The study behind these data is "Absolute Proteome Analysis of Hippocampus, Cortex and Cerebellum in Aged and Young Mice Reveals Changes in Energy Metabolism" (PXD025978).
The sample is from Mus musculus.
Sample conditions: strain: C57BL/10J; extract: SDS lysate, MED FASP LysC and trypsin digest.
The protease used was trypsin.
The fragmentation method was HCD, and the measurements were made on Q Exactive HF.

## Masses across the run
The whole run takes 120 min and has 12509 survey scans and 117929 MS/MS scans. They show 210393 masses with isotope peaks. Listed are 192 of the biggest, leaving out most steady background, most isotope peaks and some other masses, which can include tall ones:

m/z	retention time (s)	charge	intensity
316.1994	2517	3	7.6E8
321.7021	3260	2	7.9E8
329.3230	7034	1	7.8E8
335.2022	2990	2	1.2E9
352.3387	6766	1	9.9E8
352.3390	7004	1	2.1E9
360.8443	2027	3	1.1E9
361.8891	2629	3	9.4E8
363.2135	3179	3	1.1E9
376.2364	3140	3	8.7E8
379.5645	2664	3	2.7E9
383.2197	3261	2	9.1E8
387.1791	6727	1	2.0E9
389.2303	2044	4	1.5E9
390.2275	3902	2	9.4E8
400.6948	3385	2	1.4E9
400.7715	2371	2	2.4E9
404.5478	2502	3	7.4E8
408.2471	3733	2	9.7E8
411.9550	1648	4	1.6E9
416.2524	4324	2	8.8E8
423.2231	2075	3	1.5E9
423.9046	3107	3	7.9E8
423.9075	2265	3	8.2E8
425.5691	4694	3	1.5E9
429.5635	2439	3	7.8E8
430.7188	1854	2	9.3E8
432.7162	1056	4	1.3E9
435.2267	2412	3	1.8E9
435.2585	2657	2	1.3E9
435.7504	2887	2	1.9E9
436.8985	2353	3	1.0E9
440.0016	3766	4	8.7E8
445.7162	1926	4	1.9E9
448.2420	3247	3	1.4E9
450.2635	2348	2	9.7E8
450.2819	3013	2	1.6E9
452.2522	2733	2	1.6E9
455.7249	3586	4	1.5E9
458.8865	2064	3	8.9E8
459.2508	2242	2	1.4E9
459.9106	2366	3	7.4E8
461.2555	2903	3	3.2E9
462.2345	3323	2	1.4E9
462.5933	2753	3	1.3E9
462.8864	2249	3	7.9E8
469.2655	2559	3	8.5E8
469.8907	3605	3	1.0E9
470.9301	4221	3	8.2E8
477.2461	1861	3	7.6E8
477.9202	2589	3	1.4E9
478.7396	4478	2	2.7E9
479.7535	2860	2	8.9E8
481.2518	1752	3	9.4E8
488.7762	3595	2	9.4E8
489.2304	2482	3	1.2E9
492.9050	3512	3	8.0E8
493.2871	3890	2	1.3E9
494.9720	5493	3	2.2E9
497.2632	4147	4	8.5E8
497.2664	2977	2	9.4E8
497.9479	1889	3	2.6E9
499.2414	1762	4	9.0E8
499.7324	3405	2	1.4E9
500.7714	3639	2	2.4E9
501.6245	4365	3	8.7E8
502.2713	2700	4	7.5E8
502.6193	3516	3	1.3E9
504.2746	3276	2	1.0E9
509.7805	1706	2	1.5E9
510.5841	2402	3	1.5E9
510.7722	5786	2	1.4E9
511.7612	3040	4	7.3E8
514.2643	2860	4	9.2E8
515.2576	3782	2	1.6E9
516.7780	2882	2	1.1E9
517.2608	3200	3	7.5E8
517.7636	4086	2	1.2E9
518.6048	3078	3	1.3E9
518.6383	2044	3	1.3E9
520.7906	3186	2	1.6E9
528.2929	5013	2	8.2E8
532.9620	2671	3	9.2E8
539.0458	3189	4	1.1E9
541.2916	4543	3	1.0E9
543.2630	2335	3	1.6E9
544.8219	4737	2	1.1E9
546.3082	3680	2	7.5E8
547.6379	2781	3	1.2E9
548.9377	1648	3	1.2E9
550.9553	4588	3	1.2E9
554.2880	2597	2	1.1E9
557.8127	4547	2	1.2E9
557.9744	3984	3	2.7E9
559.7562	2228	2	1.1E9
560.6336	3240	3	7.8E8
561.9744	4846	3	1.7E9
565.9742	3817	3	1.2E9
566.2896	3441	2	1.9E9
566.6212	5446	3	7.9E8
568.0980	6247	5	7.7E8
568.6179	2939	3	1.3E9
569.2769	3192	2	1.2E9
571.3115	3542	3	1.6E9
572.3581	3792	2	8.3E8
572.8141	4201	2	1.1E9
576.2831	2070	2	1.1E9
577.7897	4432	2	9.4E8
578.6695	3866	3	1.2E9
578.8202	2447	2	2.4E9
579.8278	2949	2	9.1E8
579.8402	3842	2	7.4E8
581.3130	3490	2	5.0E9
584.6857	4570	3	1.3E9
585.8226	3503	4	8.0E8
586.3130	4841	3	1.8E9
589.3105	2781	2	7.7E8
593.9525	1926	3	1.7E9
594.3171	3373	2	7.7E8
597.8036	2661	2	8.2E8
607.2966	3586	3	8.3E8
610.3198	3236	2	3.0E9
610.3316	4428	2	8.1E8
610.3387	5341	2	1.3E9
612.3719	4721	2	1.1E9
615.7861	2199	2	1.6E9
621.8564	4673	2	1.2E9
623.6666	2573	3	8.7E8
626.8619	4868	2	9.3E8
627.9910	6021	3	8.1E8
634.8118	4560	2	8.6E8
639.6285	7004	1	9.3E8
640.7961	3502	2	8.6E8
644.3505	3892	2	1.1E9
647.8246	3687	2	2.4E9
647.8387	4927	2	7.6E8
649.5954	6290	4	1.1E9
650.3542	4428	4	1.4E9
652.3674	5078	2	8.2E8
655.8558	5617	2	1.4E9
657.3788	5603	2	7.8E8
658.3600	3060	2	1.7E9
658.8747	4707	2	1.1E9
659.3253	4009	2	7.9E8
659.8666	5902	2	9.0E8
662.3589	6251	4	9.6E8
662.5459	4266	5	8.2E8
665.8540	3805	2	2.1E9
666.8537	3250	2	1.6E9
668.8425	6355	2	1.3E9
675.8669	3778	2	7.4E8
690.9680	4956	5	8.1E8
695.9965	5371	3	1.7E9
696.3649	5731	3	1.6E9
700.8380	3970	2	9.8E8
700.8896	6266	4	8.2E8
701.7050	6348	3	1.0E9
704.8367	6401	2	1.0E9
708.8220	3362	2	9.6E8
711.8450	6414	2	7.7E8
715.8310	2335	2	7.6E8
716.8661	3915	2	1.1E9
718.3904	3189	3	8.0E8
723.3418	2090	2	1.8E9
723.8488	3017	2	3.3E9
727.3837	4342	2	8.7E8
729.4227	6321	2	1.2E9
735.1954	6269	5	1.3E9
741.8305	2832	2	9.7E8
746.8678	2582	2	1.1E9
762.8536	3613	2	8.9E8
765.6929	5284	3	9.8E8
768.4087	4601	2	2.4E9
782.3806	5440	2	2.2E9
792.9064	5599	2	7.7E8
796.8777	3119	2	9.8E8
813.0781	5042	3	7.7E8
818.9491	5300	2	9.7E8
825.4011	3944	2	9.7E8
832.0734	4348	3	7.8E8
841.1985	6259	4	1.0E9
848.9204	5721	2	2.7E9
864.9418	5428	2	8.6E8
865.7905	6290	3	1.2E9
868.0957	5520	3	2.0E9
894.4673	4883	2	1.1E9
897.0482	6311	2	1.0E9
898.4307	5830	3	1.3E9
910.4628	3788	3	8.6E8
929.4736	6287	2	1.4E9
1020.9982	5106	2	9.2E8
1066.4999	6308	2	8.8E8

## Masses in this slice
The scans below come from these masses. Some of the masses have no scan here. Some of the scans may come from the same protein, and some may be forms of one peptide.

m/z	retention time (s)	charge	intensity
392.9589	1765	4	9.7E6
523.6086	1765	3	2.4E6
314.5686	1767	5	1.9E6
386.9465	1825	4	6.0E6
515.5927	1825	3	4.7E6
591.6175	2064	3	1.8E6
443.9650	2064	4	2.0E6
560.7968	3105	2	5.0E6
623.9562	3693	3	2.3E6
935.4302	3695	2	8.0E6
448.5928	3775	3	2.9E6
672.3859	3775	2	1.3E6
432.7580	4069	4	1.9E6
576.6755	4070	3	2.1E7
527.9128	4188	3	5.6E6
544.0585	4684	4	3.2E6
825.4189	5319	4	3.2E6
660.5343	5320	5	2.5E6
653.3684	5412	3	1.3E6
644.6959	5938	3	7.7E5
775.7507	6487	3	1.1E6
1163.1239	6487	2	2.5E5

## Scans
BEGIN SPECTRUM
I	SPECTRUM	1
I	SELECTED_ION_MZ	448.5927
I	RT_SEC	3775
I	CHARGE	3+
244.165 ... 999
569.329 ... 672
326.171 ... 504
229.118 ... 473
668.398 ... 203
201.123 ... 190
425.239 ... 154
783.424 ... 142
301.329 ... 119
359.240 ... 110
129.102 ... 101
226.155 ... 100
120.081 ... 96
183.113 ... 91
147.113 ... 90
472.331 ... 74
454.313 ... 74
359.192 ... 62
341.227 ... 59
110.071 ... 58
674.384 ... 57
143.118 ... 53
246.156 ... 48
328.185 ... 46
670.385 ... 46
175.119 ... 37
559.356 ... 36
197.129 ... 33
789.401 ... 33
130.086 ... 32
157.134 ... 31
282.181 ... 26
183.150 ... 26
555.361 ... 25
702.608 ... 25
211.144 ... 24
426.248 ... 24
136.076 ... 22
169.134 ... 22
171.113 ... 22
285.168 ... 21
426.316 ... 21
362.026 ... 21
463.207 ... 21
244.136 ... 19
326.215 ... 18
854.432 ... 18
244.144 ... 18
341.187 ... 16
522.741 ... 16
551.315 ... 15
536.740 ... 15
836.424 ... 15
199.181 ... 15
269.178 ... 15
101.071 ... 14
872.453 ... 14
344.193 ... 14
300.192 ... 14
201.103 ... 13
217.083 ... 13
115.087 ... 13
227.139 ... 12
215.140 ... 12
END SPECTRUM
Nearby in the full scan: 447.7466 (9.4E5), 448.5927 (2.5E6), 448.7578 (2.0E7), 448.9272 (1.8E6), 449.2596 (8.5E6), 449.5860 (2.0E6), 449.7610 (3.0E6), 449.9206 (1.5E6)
Peptide: RIALTDN[+0.9840]SLIAR, probability 90%
From: Large ribosomal subunit protein uL30 (Rpl7, P14148)
Matched peaks: y1 at 175.119 | y2 at 246.156 | b5-H2O²⁺ at 269.178 | b3 at 341.227 | y3 at 359.240 | a4 at 426.316 | b4 at 454.313 | b5 at 555.361 | y5 at 559.356 | b6 at 670.385 | y6 at 674.384 | b8-H2O at 854.432 | b8 at 872.453

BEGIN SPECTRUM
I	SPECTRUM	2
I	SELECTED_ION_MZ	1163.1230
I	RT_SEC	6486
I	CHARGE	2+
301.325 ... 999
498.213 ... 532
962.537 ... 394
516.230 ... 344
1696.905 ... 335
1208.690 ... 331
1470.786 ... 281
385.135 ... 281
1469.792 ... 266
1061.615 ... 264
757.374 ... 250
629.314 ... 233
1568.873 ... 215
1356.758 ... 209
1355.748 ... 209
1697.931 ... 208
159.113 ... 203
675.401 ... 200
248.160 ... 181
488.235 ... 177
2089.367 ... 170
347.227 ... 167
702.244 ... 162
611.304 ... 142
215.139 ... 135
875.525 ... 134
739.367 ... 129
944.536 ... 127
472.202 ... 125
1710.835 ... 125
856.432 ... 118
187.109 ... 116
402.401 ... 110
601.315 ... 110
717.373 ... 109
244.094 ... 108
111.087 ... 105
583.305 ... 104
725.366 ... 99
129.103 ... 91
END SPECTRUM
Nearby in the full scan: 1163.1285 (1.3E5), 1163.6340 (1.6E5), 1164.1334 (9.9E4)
Peptide: N[+0.9840]GETLLGAVNFFVSSINTLVTK, probability 99%
From: Arfaptin-2 (Arfip2, Q8K221)
Matched peaks: y1-H2O at 129.103 | int. TL at 215.139 | y2 at 248.160 | y3 at 347.227 | b4-H2O at 385.135 | a5 at 488.235 | b5-H2O at 498.213 | b5 at 516.230 | a6 at 601.315 | b6-H2O at 611.304 | b6 at 629.314 | y6 at 675.401 | b8-H2O at 739.367 | b8 at 757.374 | b9 at 856.432 | y8 at 875.525 | y9-H2O at 944.536 | y9 at 962.537 | y10 at 1061.615 | y11 at 1208.690 | y12 at 1355.748 | y12 13C at 1356.758 | y13 at 1469.792 | y13 13C at 1470.786 | y14 at 1568.873 | y16 at 1696.905

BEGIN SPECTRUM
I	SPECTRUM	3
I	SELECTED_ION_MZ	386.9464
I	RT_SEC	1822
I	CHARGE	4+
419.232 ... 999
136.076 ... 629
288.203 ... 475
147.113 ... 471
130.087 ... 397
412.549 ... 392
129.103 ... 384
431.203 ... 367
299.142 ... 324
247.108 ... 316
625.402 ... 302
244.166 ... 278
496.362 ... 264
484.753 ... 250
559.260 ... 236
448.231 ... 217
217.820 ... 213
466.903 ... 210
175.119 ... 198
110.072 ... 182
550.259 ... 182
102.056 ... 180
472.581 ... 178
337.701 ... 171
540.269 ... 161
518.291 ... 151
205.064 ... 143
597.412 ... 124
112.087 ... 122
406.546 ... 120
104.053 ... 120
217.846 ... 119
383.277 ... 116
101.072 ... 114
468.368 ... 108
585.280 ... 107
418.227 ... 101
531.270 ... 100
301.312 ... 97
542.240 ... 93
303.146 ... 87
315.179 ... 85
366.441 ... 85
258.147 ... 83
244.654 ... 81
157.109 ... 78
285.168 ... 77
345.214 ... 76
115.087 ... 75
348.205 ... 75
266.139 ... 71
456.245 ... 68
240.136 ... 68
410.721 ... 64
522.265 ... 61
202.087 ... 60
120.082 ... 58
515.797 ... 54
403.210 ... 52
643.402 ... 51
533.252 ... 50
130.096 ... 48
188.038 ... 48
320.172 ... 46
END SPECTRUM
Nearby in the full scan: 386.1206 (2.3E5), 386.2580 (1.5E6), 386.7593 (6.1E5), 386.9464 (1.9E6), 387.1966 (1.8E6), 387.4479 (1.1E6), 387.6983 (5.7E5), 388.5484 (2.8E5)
Peptide: EYRQMYRTEIR, probability 99%
From: Large ribosomal subunit protein uL30 (Rpl7, P14148)
Matched peaks: Imm-Q at 101.072 | a1 at 102.056 | Imm-M at 104.053 | Imm-R-NH3 at 112.087 | Imm-Y at 136.076 | y1-H2O at 157.109 | y1 at 175.119 | y2 at 288.203 | y5²⁺ at 337.701 | y6-NH3²⁺ at 410.721 | y9³⁺ at 418.227 | y6²⁺ at 419.232 | b3-H2O at 431.203 | int. YRQ at 448.231 | y10³⁺ at 472.581 | y7²⁺ at 484.753 | y4 at 518.291 | y8-NH3²⁺ at 540.269 | int. YRTE at 550.259 | b4-H2O at 559.260

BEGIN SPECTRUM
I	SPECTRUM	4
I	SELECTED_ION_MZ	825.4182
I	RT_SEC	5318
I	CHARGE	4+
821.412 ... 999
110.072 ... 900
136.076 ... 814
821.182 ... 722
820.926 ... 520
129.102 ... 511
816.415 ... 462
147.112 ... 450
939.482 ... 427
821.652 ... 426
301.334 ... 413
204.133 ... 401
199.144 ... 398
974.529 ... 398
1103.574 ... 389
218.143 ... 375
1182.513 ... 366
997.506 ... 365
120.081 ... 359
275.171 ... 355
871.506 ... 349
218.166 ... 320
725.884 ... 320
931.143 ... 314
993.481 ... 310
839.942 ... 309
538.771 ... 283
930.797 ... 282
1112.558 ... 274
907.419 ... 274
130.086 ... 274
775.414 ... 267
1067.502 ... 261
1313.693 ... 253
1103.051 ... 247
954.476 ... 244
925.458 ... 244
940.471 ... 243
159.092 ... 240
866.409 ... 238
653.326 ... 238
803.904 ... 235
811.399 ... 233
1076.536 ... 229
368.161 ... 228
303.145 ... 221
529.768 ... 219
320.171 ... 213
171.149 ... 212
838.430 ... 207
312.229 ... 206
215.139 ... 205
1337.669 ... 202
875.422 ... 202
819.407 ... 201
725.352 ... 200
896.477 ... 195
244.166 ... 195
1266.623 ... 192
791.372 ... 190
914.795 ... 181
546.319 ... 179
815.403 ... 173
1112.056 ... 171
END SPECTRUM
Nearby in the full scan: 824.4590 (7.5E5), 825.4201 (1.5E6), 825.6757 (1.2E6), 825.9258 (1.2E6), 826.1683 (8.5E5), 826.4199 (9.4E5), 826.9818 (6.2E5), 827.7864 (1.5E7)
Peptide: YRPLILDQWQHVELSDGTAHTITDAYAGK, probability 99%
From: Ciliary neurotrophic factor receptor subunit alpha (Cntfr, O88507)
Matched peaks: Imm-H at 110.072 | y1-H2O at 129.102 | y1-NH3 at 130.086 | Imm-Y at 136.076 | y1 at 147.112 | Imm-W at 159.092 | y2 at 204.133 | int. TI at 215.139 | y3 at 275.171 | b2-NH3 at 303.145 | b2 at 320.171 | y10-H2O²⁺ at 529.768 | y10²⁺ at 538.771 | y13²⁺ at 653.326 | y7 at 725.352 | b11²⁺ at 725.884 | b12²⁺ at 775.414 | p-H2O⁴⁺ at 820.926 | p-H2O⁴⁺ 13C at 821.182 | y8-NH3 at 821.412 | y8 at 838.430 | b13²⁺ at 839.942 | y17-H2O²⁺ at 866.409 | b7 at 871.506 | y17²⁺ at 875.422 | b14²⁺ at 896.477 | b24³⁺ at 930.797 | y9 at 939.482 | b25³⁺ at 954.476 | y19²⁺ at 993.481 | b16²⁺ at 997.506 | y10 at 1076.536 | b19-H2O²⁺ at 1103.051 | b19²⁺ at 1112.056 | b19²⁺ 13C at 1112.558 | b10 at 1313.693

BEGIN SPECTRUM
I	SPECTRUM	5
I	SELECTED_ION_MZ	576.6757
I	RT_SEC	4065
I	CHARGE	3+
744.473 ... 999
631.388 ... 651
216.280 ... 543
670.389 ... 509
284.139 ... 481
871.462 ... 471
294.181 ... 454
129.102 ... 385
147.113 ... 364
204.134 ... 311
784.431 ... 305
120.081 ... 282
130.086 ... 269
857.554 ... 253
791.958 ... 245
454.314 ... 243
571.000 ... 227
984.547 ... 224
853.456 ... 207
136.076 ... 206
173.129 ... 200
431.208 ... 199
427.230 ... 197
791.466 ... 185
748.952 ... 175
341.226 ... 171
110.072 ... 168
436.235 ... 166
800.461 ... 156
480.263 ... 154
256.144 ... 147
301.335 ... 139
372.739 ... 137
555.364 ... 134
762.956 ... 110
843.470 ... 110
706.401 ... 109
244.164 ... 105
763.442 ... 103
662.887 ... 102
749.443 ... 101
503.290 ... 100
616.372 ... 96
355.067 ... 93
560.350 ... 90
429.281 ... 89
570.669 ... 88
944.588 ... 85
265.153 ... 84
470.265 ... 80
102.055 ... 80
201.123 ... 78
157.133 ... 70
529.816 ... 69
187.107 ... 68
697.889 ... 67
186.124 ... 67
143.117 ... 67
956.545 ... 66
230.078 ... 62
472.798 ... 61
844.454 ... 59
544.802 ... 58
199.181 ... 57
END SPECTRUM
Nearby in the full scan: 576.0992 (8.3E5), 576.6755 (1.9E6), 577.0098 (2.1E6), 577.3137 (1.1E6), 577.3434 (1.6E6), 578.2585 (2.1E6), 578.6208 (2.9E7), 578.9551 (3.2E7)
Against scan 1, the neutral mass is about 384.25 Da heavier. The peaks in common include that scan's b3, b4, b5 and b6.
Peptide: RIALTDNSLIARSLGK, probability 99%
From: Large ribosomal subunit protein uL30 (Rpl7, P14148)
Matched peaks: y1-H2O at 129.102 | y1-NH3 at 130.086 | y1 at 147.113 | int. SL-CO at 173.129 | y2-H2O at 186.124 | y2-NH3 at 187.107 | int. SL at 201.123 | y2 at 204.134 | int. DN at 230.078 | b3 at 341.226 | y7²⁺ at 372.739 | b8-H2O²⁺ at 427.230 | y8²⁺ at 429.281 | b8²⁺ at 436.235 | b4 at 454.314 | y9²⁺ at 472.798 | y10²⁺ at 529.816 | b5 at 555.364 | y5 at 560.350 | p-H2O³⁺ at 570.669 | p-NH3³⁺ at 571.000 | y6 at 631.388 | b12²⁺ at 662.887 | b6 at 670.389 | b13-NH3²⁺ at 697.889 | b13²⁺ at 706.401 | y7 at 744.473 | b7 at 784.431 | a8 at 843.470 | b8-H2O at 853.456 | y8 at 857.554 | b8 at 871.462 | y9 at 944.588 | a9 at 956.545 | b9 at 984.547

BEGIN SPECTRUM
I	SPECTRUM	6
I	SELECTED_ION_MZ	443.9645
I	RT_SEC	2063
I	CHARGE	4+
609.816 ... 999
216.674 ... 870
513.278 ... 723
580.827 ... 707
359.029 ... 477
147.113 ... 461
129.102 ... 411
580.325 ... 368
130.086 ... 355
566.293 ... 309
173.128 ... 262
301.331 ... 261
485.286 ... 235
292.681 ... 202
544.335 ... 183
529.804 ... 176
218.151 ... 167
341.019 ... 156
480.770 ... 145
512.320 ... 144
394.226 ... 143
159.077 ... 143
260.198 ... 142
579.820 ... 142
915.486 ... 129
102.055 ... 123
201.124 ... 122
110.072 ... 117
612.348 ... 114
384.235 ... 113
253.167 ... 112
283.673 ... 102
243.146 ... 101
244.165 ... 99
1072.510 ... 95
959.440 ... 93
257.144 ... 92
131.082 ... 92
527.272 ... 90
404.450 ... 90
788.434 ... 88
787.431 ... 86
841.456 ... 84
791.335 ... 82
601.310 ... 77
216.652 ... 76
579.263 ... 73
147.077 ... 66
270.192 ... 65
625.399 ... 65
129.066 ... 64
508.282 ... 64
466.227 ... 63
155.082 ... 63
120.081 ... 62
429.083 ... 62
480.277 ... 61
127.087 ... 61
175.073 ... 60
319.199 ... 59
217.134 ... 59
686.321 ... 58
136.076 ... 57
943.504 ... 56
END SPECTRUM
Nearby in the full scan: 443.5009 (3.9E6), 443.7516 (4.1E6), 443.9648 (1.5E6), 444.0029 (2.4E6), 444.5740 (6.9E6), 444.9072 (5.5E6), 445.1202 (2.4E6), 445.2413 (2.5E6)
Peptide: TGPFCVDHEPGRAGTTK, probability 90%
From: E3 ubiquitin-protein ligase UBR1 (Ubr1, O70481)
Matched peaks: Imm-E at 102.055 | Imm-H at 110.072 | Imm-F at 120.081 | y1-H2O at 129.102 | y1-NH3 at 130.086 | a2 at 131.082 | y1 at 147.113 | b2 at 159.077 | y8²⁺ at 394.226 | y15⁴⁺ at 404.450 | y10²⁺ at 527.272 | y8 at 787.431 | y8 13C at 788.434
Probable co-eluting peptide: LRNEVTVLRGENATAK [z=4] - y2 at 218.151 | b2 at 270.192 | y3 at 319.199 | b3 at 384.235 | b4 at 513.278 | b5 at 612.348

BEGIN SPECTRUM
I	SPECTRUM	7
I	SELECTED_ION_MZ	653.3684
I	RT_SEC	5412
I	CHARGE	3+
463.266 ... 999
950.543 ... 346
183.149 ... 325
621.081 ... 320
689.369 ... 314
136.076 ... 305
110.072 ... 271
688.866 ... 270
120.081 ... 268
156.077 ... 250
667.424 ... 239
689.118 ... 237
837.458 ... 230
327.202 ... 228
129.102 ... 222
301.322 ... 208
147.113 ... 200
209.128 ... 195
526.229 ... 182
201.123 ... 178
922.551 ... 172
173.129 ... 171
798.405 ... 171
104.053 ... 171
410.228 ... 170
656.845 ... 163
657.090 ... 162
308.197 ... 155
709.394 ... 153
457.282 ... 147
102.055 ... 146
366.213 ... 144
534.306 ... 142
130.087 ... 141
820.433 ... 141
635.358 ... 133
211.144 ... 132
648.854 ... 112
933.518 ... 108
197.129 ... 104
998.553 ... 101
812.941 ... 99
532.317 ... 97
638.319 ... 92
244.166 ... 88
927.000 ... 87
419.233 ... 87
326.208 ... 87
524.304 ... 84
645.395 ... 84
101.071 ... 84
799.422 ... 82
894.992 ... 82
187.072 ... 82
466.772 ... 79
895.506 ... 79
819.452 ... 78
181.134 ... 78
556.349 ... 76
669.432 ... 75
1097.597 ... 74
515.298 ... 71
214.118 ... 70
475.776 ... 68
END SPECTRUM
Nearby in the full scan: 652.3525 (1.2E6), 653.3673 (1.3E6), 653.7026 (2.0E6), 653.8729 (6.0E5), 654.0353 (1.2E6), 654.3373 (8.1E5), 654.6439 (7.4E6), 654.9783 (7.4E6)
Peptide: QLVRPDQLPIYTAPPLH, probability 99%
From: MICOS complex subunit Mic27 (Apool, Q78IK4)
Matched peaks: a1 at 101.071 | Imm-H at 110.072 | Imm-Y at 136.076 | y1 at 156.077 | int. PPL at 308.197 | y3 at 366.213 | b7-H2O²⁺ at 410.228 | b7²⁺ at 419.233 | y4 at 463.266 | b8-H2O²⁺ at 466.772 | b8²⁺ at 475.776 | b9-H2O²⁺ at 515.298 | b9²⁺ at 524.304 | y5 at 534.306 | y6 at 635.358 | b6 at 709.394 | b7-H2O at 819.452 | b7-NH3 at 820.433 | b7 at 837.458 | a8 at 922.551 | b8-NH3 at 933.518 | b8 at 950.543

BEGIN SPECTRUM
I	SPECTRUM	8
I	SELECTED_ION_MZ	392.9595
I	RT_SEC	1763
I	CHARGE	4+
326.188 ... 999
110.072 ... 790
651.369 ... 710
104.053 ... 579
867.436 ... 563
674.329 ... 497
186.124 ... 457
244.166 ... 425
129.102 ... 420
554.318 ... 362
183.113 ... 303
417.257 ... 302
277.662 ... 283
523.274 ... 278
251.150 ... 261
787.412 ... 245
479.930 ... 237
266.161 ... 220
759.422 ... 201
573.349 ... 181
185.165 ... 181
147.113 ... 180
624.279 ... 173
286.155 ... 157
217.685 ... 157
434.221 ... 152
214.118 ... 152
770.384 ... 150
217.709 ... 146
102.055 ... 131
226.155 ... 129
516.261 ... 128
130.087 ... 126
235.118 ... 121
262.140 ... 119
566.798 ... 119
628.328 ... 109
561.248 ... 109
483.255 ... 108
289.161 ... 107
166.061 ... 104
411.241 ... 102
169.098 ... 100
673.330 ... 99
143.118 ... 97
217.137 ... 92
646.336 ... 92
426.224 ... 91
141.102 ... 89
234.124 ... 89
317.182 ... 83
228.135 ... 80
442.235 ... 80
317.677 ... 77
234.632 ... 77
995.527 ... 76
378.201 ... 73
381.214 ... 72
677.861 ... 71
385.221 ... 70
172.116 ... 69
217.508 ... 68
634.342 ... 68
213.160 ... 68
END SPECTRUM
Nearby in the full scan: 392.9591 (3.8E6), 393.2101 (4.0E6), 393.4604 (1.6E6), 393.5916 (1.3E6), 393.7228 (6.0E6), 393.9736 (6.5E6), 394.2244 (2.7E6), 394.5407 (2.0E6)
Peptide: MLRDMTGLPHNRK, probability 99%
From: Arf-GAP domain and FG repeat-containing protein 1 (Agfg1, Q8K2K6)
Matched peaks: Imm-M at 104.053 | Imm-H at 110.072 | y1-H2O at 129.102 | y1-NH3 at 130.087 | y1 at 147.113 | a2 at 217.137 | y4²⁺ at 277.662 | y5-NH3²⁺ at 317.677 | y5²⁺ at 326.188 | int. LRD at 385.221 | y7²⁺ at 411.241 | y3 at 417.257 | y11³⁺ at 442.235 | y12³⁺ at 479.930 | b4 at 516.261 | y4 at 554.318 | y5-NH3 at 634.342 | y5 at 651.369

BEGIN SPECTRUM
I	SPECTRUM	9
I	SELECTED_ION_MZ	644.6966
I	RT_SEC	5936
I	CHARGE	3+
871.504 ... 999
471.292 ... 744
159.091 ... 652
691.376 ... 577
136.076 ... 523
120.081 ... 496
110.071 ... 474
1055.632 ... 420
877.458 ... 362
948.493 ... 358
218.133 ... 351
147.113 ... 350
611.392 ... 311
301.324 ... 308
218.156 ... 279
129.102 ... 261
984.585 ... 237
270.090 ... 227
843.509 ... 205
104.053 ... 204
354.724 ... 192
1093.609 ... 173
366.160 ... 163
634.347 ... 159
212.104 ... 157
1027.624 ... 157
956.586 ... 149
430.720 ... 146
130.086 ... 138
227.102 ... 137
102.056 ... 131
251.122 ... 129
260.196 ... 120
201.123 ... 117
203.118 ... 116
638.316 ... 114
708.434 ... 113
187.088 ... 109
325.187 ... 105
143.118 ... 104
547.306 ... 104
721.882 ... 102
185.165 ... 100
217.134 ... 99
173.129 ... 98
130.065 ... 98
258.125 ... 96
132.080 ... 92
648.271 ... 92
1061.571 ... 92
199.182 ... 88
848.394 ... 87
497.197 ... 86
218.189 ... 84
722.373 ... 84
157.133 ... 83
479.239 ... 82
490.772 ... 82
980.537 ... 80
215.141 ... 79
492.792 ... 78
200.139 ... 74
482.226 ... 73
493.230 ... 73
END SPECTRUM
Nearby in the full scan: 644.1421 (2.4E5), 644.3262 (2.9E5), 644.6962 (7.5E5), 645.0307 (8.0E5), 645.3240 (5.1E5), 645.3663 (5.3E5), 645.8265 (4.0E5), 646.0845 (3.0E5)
Peptide: LRIVEPYIAWGYPNLK, probability 99%
From: Large ribosomal subunit protein uL30 (Rpl7, P14148)
Matched peaks: Imm-E at 102.056 | y1-H2O at 129.102 | y1-NH3 at 130.086 | Imm-Y at 136.076 | y1 at 147.113 | Imm-W at 159.091 | int. PN at 212.104 | int. EP at 227.102 | int. AW at 258.125 | y2 at 260.196 | int. PNL at 325.187 | b6²⁺ at 354.724 | y7-NH3²⁺ at 430.720 | y4 at 471.292 | b8²⁺ at 492.792 | b5 at 611.392 | y5 at 634.347 | y6 at 691.376 | b6 at 708.434 | a7 at 843.509 | b7 at 871.504 | y7 at 877.458 | y8 at 948.493 | a8 at 956.586 | b8 at 984.585 | a9 at 1027.624 | b9 at 1055.632 | y9 at 1061.571

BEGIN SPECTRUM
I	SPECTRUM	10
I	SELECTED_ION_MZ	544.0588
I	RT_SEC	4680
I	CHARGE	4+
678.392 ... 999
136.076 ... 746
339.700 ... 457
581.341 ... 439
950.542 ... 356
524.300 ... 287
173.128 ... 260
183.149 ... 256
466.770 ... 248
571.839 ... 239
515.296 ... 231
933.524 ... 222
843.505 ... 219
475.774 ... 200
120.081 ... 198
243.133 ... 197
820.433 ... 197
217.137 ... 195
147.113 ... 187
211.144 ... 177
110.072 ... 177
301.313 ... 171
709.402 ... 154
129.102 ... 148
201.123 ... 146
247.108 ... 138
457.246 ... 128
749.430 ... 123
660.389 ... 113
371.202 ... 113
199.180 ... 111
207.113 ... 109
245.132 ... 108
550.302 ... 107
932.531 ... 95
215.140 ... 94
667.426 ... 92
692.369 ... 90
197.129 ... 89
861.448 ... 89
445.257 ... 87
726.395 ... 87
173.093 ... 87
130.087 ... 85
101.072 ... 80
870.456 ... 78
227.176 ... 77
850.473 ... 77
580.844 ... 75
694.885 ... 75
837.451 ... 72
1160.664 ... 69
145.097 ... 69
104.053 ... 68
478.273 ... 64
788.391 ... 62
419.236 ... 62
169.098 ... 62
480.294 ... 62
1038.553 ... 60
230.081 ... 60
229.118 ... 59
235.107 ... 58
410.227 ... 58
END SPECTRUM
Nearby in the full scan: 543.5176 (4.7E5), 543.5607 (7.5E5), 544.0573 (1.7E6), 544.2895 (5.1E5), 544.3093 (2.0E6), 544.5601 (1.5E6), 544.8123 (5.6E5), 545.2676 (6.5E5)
Compared with scan 7, the neutral mass is about 215.12 Da heavier. Shared peaks include that scan's b6, b7, b7²⁺, b8, b8²⁺ and b9²⁺. Shifted by that mass: scan 7's y1 to 371.202 (y3 here), y3 to 581.341 (y5 here), y4 to 678.392 (y6 here), y5 to 749.430 (y7 here), y6 to 850.473 (y8 here).
Peptide: QLVRPDQLPIYTAPPLHSK, probability 99%
From: MICOS complex subunit Mic27 (Apool, Q78IK4)
Matched peaks: a1 at 101.072 | Imm-H at 110.072 | y1-H2O at 129.102 | y1-NH3 at 130.087 | Imm-Y at 136.076 | int. TA-CO at 145.097 | y1 at 147.113 | int. AP at 169.098 | int. TA at 173.093 | int. LP-CO at 183.149 | int. LP at 211.144 | y6²⁺ at 339.700 | y3 at 371.202 | b7-H2O²⁺ at 410.227 | b7²⁺ at 419.236 | int. PPLH at 445.257 | b8-H2O²⁺ at 466.770 | b8²⁺ at 475.774 | b4-NH3 at 480.294 | b9-H2O²⁺ at 515.296 | b9²⁺ at 524.300 | b10-H2O²⁺ at 571.839 | b10²⁺ at 580.844 | y5 at 581.341 | y6-H2O at 660.389 | y6 at 678.392 | b6-NH3 at 692.369 | b6 at 709.402 | y7 at 749.430 | b7-NH3 at 820.433 | b7 at 837.451 | y8 at 850.473 | b8-H2O at 932.531 | b8-NH3 at 933.524 | b8 at 950.542 | b10 at 1160.664

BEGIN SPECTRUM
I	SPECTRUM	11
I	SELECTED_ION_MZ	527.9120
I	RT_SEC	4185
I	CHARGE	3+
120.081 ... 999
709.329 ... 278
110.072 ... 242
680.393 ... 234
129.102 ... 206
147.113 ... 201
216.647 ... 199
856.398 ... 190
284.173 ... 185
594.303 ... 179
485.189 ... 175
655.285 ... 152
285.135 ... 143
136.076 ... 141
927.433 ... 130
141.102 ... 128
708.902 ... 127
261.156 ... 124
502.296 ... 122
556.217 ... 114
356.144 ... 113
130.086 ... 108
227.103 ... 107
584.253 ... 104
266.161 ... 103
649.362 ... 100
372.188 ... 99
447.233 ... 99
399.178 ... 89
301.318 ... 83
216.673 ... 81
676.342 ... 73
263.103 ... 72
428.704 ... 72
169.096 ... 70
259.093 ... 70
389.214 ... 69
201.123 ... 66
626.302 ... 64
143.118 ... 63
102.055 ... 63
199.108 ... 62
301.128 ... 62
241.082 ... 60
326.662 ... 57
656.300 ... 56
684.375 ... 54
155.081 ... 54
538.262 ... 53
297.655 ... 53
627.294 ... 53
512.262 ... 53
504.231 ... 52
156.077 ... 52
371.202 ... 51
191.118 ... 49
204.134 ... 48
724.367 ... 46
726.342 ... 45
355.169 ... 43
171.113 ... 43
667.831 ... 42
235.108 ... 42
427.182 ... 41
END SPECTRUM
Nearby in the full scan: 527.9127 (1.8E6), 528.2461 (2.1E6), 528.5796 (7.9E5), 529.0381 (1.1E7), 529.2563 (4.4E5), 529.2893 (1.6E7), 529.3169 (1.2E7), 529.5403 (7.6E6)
Peptide: APEEEVAFDFYHK, probability 99%
From: E3 ubiquitin-protein ligase UBR1 (Ubr1, O70481)
Matched peaks: Imm-E at 102.055 | Imm-H at 110.072 | Imm-F at 120.081 | y1-H2O at 129.102 | y1-NH3 at 130.086 | Imm-Y at 136.076 | a2 at 141.102 | int. VA-CO at 143.118 | y1 at 147.113 | b2 at 169.096 | int. VA at 171.113 | int. PE-CO at 199.108 | int. PE at 227.103 | int. FD-CO at 235.108 | int. EE-H2O at 241.082 | int. EE at 259.093 | int. FD at 263.103 | y2-H2O at 266.161 | y2 at 284.173 | y4²⁺ at 297.655 | int. YH at 301.128 | y5²⁺ at 355.169 | int. PEE at 356.144 | b4 at 427.182 | y6²⁺ at 428.704 | y3 at 447.233 | int. PEEE at 485.189 | y12³⁺ at 504.231 | b5 at 556.217 | int. PEEEV at 584.253 | y4 at 594.303 | a6 at 627.294 | b6 at 655.285 | y5 at 709.329 | y6 at 856.398 | y7 at 927.433

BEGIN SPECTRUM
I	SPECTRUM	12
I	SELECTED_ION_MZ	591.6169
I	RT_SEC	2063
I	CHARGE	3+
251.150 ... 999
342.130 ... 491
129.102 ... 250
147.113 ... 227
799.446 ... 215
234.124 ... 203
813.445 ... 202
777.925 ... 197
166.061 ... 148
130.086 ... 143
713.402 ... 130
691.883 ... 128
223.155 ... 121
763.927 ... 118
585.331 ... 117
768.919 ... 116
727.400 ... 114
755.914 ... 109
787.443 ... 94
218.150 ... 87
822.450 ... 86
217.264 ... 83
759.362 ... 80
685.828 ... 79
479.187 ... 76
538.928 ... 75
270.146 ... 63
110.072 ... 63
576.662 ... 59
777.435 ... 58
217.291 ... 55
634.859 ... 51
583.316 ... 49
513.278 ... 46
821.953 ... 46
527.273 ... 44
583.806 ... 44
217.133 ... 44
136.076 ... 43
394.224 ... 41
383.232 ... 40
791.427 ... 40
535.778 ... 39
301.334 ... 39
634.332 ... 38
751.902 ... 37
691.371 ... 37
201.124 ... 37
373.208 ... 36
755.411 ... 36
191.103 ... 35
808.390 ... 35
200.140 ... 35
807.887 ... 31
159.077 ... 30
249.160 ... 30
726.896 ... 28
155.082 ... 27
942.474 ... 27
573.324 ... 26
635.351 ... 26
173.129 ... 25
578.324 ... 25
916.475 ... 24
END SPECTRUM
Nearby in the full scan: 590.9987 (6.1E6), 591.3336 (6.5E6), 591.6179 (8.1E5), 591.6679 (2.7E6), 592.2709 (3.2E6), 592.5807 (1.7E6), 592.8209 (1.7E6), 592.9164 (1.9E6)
The same neutral mass as scan 6, at another charge and at about the same time. Shared peaks include that scan's b2, y1, y8, y8²⁺ and y10²⁺.
Peptide: TGPFCVDHEPGRAGTTK, probability 90%
From: E3 ubiquitin-protein ligase UBR1 (Ubr1, O70481)
Matched peaks: Imm-H at 110.072 | y1-H2O at 129.102 | y1-NH3 at 130.086 | y1 at 147.113 | b2 at 159.077 | y8²⁺ at 394.224 | y10²⁺ at 527.273 | y15³⁺ at 538.928 | y13²⁺ at 685.828 | y14²⁺ at 759.362 | y8 at 787.443 | y15²⁺ at 807.887 | y15²⁺ 13C at 808.390

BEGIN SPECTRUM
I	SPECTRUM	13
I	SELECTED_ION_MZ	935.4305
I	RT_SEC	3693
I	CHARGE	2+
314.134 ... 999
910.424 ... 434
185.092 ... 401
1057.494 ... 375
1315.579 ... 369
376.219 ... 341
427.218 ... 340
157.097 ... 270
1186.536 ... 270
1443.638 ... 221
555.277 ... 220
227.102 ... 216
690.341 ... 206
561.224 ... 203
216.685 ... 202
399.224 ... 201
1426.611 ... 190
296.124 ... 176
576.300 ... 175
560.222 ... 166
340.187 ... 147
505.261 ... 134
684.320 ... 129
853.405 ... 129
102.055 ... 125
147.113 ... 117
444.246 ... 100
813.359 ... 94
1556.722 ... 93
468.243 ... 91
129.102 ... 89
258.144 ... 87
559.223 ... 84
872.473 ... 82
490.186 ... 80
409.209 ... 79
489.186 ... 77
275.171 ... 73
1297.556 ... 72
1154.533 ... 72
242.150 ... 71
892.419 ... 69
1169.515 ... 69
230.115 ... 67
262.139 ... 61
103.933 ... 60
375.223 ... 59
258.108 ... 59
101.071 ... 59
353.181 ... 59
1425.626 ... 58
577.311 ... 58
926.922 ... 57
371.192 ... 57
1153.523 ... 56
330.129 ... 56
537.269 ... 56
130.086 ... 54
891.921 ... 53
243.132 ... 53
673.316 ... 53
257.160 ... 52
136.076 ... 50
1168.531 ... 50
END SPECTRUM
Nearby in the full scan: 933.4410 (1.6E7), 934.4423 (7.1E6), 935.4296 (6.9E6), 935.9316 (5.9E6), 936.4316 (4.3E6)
Peptide: SPELQEEFGYNAETQK, probability 99%
From: Arfaptin-2 (Arfip2, Q8K221)
Matched peaks: Imm-Q at 101.071 | Imm-E at 102.055 | y1-H2O at 129.102 | y1-NH3 at 130.086 | Imm-Y at 136.076 | y1 at 147.113 | a2 at 157.097 | b2 at 185.092 | int. PE at 227.102 | int. TQ at 230.115 | int. LQ at 242.150 | int. EL at 243.132 | y2-H2O at 257.160 | int. QE at 258.108 | y2-NH3 at 258.144 | y2 at 275.171 | b3-H2O at 296.124 | b3 at 314.134 | int. PEL at 340.187 | int. ELQ-H2O at 353.181 | int. ELQ at 371.192 | y3 at 376.219 | a4 at 399.224 | b4-H2O at 409.209 | b4 at 427.218 | int. PELQ at 468.243 | y4 at 505.261 | b5-H2O at 537.269 | b5 at 555.277 | y5 at 576.300 | y6-NH3 at 673.316 | b6 at 684.320 | y6 at 690.341 | b7 at 813.359 | y7 at 853.405 | y8-H2O at 892.419 | y8 at 910.424 | p-NH3²⁺ at 926.922 | y9 at 1057.494 | y10-H2O at 1168.531 | y10-NH3 at 1169.515 | y10 at 1186.536 | y11 at 1315.579 | y12-H2O at 1425.626 | y12-NH3 at 1426.611 | y12 at 1443.638 | y13 at 1556.722

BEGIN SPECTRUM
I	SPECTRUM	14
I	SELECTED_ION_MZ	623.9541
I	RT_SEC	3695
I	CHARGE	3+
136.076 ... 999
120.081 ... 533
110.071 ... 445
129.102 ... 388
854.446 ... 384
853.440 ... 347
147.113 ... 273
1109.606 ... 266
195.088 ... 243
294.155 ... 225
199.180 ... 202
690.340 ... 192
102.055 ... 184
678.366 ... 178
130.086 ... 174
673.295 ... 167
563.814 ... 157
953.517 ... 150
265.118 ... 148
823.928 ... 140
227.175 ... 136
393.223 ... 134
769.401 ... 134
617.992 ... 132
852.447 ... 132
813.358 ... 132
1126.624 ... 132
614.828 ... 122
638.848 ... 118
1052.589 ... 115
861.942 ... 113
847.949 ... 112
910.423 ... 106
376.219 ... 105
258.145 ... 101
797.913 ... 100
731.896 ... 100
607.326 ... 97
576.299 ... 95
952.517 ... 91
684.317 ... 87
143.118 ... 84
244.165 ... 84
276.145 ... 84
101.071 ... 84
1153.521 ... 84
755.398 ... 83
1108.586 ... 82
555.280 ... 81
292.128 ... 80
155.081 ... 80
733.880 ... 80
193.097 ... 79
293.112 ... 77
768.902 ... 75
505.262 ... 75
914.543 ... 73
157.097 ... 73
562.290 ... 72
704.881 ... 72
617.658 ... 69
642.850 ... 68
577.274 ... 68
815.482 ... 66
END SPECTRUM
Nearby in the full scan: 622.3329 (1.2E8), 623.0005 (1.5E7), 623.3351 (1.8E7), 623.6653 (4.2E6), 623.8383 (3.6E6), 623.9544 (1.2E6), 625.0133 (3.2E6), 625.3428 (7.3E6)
Same neutral mass as scan 13, in a different charge state and at about the same time. The peaks in common include that scan's b6, b7, y1, y3, y4, y5, y6 and y8.
Peptide: SPELQEEFGYNAETQK, probability 99%
From: Arfaptin-2 (Arfip2, Q8K221)
Matched peaks: Imm-Q at 101.071 | Imm-E at 102.055 | Imm-F at 120.081 | y1-H2O at 129.102 | y1-NH3 at 130.086 | Imm-Y at 136.076 | y1 at 147.113 | a2 at 157.097 | y2-NH3 at 258.145 | y3 at 376.219 | y4 at 505.262 | b5 at 555.280 | y5 at 576.299 | b6 at 684.317 | y6 at 690.340 | b7 at 813.358 | y8 at 910.423

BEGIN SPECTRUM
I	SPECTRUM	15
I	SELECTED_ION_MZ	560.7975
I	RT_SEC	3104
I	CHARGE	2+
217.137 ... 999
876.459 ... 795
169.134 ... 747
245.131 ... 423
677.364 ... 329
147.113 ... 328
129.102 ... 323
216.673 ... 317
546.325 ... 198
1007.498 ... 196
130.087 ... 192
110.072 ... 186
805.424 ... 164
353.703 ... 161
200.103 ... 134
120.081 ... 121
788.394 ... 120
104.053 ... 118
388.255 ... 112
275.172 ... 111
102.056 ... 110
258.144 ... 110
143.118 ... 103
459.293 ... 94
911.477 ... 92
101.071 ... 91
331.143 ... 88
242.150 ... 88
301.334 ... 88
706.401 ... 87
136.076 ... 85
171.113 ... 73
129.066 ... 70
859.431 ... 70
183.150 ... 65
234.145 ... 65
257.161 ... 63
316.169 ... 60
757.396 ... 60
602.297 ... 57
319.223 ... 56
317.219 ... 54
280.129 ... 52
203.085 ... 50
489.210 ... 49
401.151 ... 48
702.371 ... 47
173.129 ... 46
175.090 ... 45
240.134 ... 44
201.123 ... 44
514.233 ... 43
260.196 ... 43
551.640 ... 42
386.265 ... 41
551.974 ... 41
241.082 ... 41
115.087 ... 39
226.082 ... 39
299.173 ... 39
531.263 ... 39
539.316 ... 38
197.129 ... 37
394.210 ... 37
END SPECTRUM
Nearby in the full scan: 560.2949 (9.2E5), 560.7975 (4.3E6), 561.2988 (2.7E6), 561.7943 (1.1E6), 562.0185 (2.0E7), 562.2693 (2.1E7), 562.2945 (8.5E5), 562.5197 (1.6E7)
Peptide: IMAQMSALQK, probability 99%
From: E3 ubiquitin-protein ligase UBR1 (Ubr1, O70481)
Matched peaks: Imm-Q at 101.071 | Imm-M at 104.053 | y1-H2O at 129.102 | y1-NH3 at 130.087 | y1 at 147.113 | int. MA-CO at 175.090 | int. AQ at 200.103 | int. MA at 203.085 | a2 at 217.137 | int. LQ at 242.150 | b2 at 245.131 | y2-H2O at 257.161 | y2-NH3 at 258.144 | y2 at 275.172 | b3 at 316.169 | int. MAQ at 331.143 | y3 at 388.255 | y7-H2O²⁺ at 394.210 | y4 at 459.293 | y5 at 546.325 | y6 at 677.364 | y7-NH3 at 788.394 | y7 at 805.424 | y8-NH3 at 859.431 | y8 at 876.459 | y9 at 1007.498

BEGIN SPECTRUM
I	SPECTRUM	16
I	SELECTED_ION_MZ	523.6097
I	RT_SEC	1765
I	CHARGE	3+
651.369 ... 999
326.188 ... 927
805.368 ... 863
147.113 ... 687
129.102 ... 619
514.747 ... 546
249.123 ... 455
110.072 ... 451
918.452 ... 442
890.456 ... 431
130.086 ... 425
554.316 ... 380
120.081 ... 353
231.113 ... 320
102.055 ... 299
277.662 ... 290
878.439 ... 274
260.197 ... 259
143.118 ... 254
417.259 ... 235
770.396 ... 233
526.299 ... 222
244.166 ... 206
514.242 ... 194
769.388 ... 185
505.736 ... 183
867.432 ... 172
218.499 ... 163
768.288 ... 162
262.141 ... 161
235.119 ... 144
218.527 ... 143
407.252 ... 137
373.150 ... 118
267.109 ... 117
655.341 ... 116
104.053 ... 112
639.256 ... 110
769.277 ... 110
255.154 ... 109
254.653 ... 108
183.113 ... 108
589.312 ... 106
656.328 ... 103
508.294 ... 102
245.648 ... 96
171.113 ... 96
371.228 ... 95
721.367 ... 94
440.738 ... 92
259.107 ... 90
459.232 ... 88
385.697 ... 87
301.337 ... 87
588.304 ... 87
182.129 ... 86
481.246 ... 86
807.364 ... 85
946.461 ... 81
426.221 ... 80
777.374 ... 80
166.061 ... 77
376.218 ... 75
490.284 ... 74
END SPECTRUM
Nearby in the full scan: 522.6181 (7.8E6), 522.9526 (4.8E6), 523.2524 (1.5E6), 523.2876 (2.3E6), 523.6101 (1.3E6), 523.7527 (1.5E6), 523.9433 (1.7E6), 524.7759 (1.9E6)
Same neutral mass as scan 8, at another charge and at about the same time. The peaks in common include that scan's y1, y3, y4, y4²⁺, y5 and y5²⁺.
Peptide: MLRDMTGLPHNRK, probability 90%
From: Arf-GAP domain and FG repeat-containing protein 1 (Agfg1, Q8K2K6)
Matched peaks: Imm-M at 104.053 | Imm-H at 110.072 | y1-H2O at 129.102 | y1-NH3 at 130.086 | y1 at 147.113 | y4²⁺ at 277.662 | y5²⁺ at 326.188 | y3 at 417.259 | y4 at 554.316 | y5 at 651.369 | a7 at 777.374 | b7 at 805.368 | a8 at 890.456 | b8 at 918.452

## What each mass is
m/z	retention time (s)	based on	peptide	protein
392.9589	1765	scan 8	MLRDMTGLPHNRK	Agfg1
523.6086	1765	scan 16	MLRDMTGLPHNRK	Agfg1
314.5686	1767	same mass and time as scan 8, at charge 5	MLRDMTGLPHNRK	Agfg1
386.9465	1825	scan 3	EYRQMYRTEIR	Rpl7
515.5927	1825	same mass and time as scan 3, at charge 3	EYRQMYRTEIR	Rpl7
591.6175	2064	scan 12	TGPFCVDHEPGRAGTTK	Ubr1
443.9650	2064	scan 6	TGPFCVDHEPGRAGTTK	Ubr1
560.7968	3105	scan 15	IMAQMSALQK	Ubr1
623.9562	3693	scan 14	SPELQEEFGYNAETQK	Arfip2
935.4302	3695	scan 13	SPELQEEFGYNAETQK	Arfip2
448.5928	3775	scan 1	RIALTDN[+0.9840]SLIAR	Rpl7
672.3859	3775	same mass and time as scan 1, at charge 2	RIALTDN[+0.9840]SLIAR	Rpl7
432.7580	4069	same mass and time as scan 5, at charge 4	RIALTDNSLIARSLGK	Rpl7
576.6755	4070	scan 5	RIALTDNSLIARSLGK	Rpl7
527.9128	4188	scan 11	APEEEVAFDFYHK	Ubr1
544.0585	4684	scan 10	QLVRPDQLPIYTAPPLHSK	Apool
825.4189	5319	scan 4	YRPLILDQWQHVELSDGTAHTITDAYAGK	Cntfr
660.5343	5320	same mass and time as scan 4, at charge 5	YRPLILDQWQHVELSDGTAHTITDAYAGK	Cntfr
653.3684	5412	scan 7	QLVRPDQLPIYTAPPLH	Apool
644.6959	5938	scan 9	LRIVEPYIAWGYPNLK	Rpl7
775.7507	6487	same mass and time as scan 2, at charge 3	N[+0.9840]GETLLGAVNFFVSSINTLVTK	Arfip2
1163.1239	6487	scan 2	N[+0.9840]GETLLGAVNFFVSSINTLVTK	Arfip2

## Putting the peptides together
- Scans 1, 3, 5 and 9: 4 peptides of Large ribosomal subunit protein uL30 (Rpl7, P14148). These scans cover residues 82-92, 155-170 and 188-203 of its 270 residues.
- Scans 2, 13 and 14: 2 peptides of Arfaptin-2 (Arfip2, Q8K221). These scans cover residues 175-190 and 195-216 of its 341 residues.
- Scans 6, 11, 12 and 15: 3 peptides of E3 ubiquitin-protein ligase UBR1 (Ubr1, O70481). These scans cover residues 159-175, 932-944 and 1036-1045 of its 1757 residues.
- Scans 7 and 10: 2 peptides of MICOS complex subunit Mic27 (Apool, Q78IK4). These scans cover residues 34-52 of its 265 residues.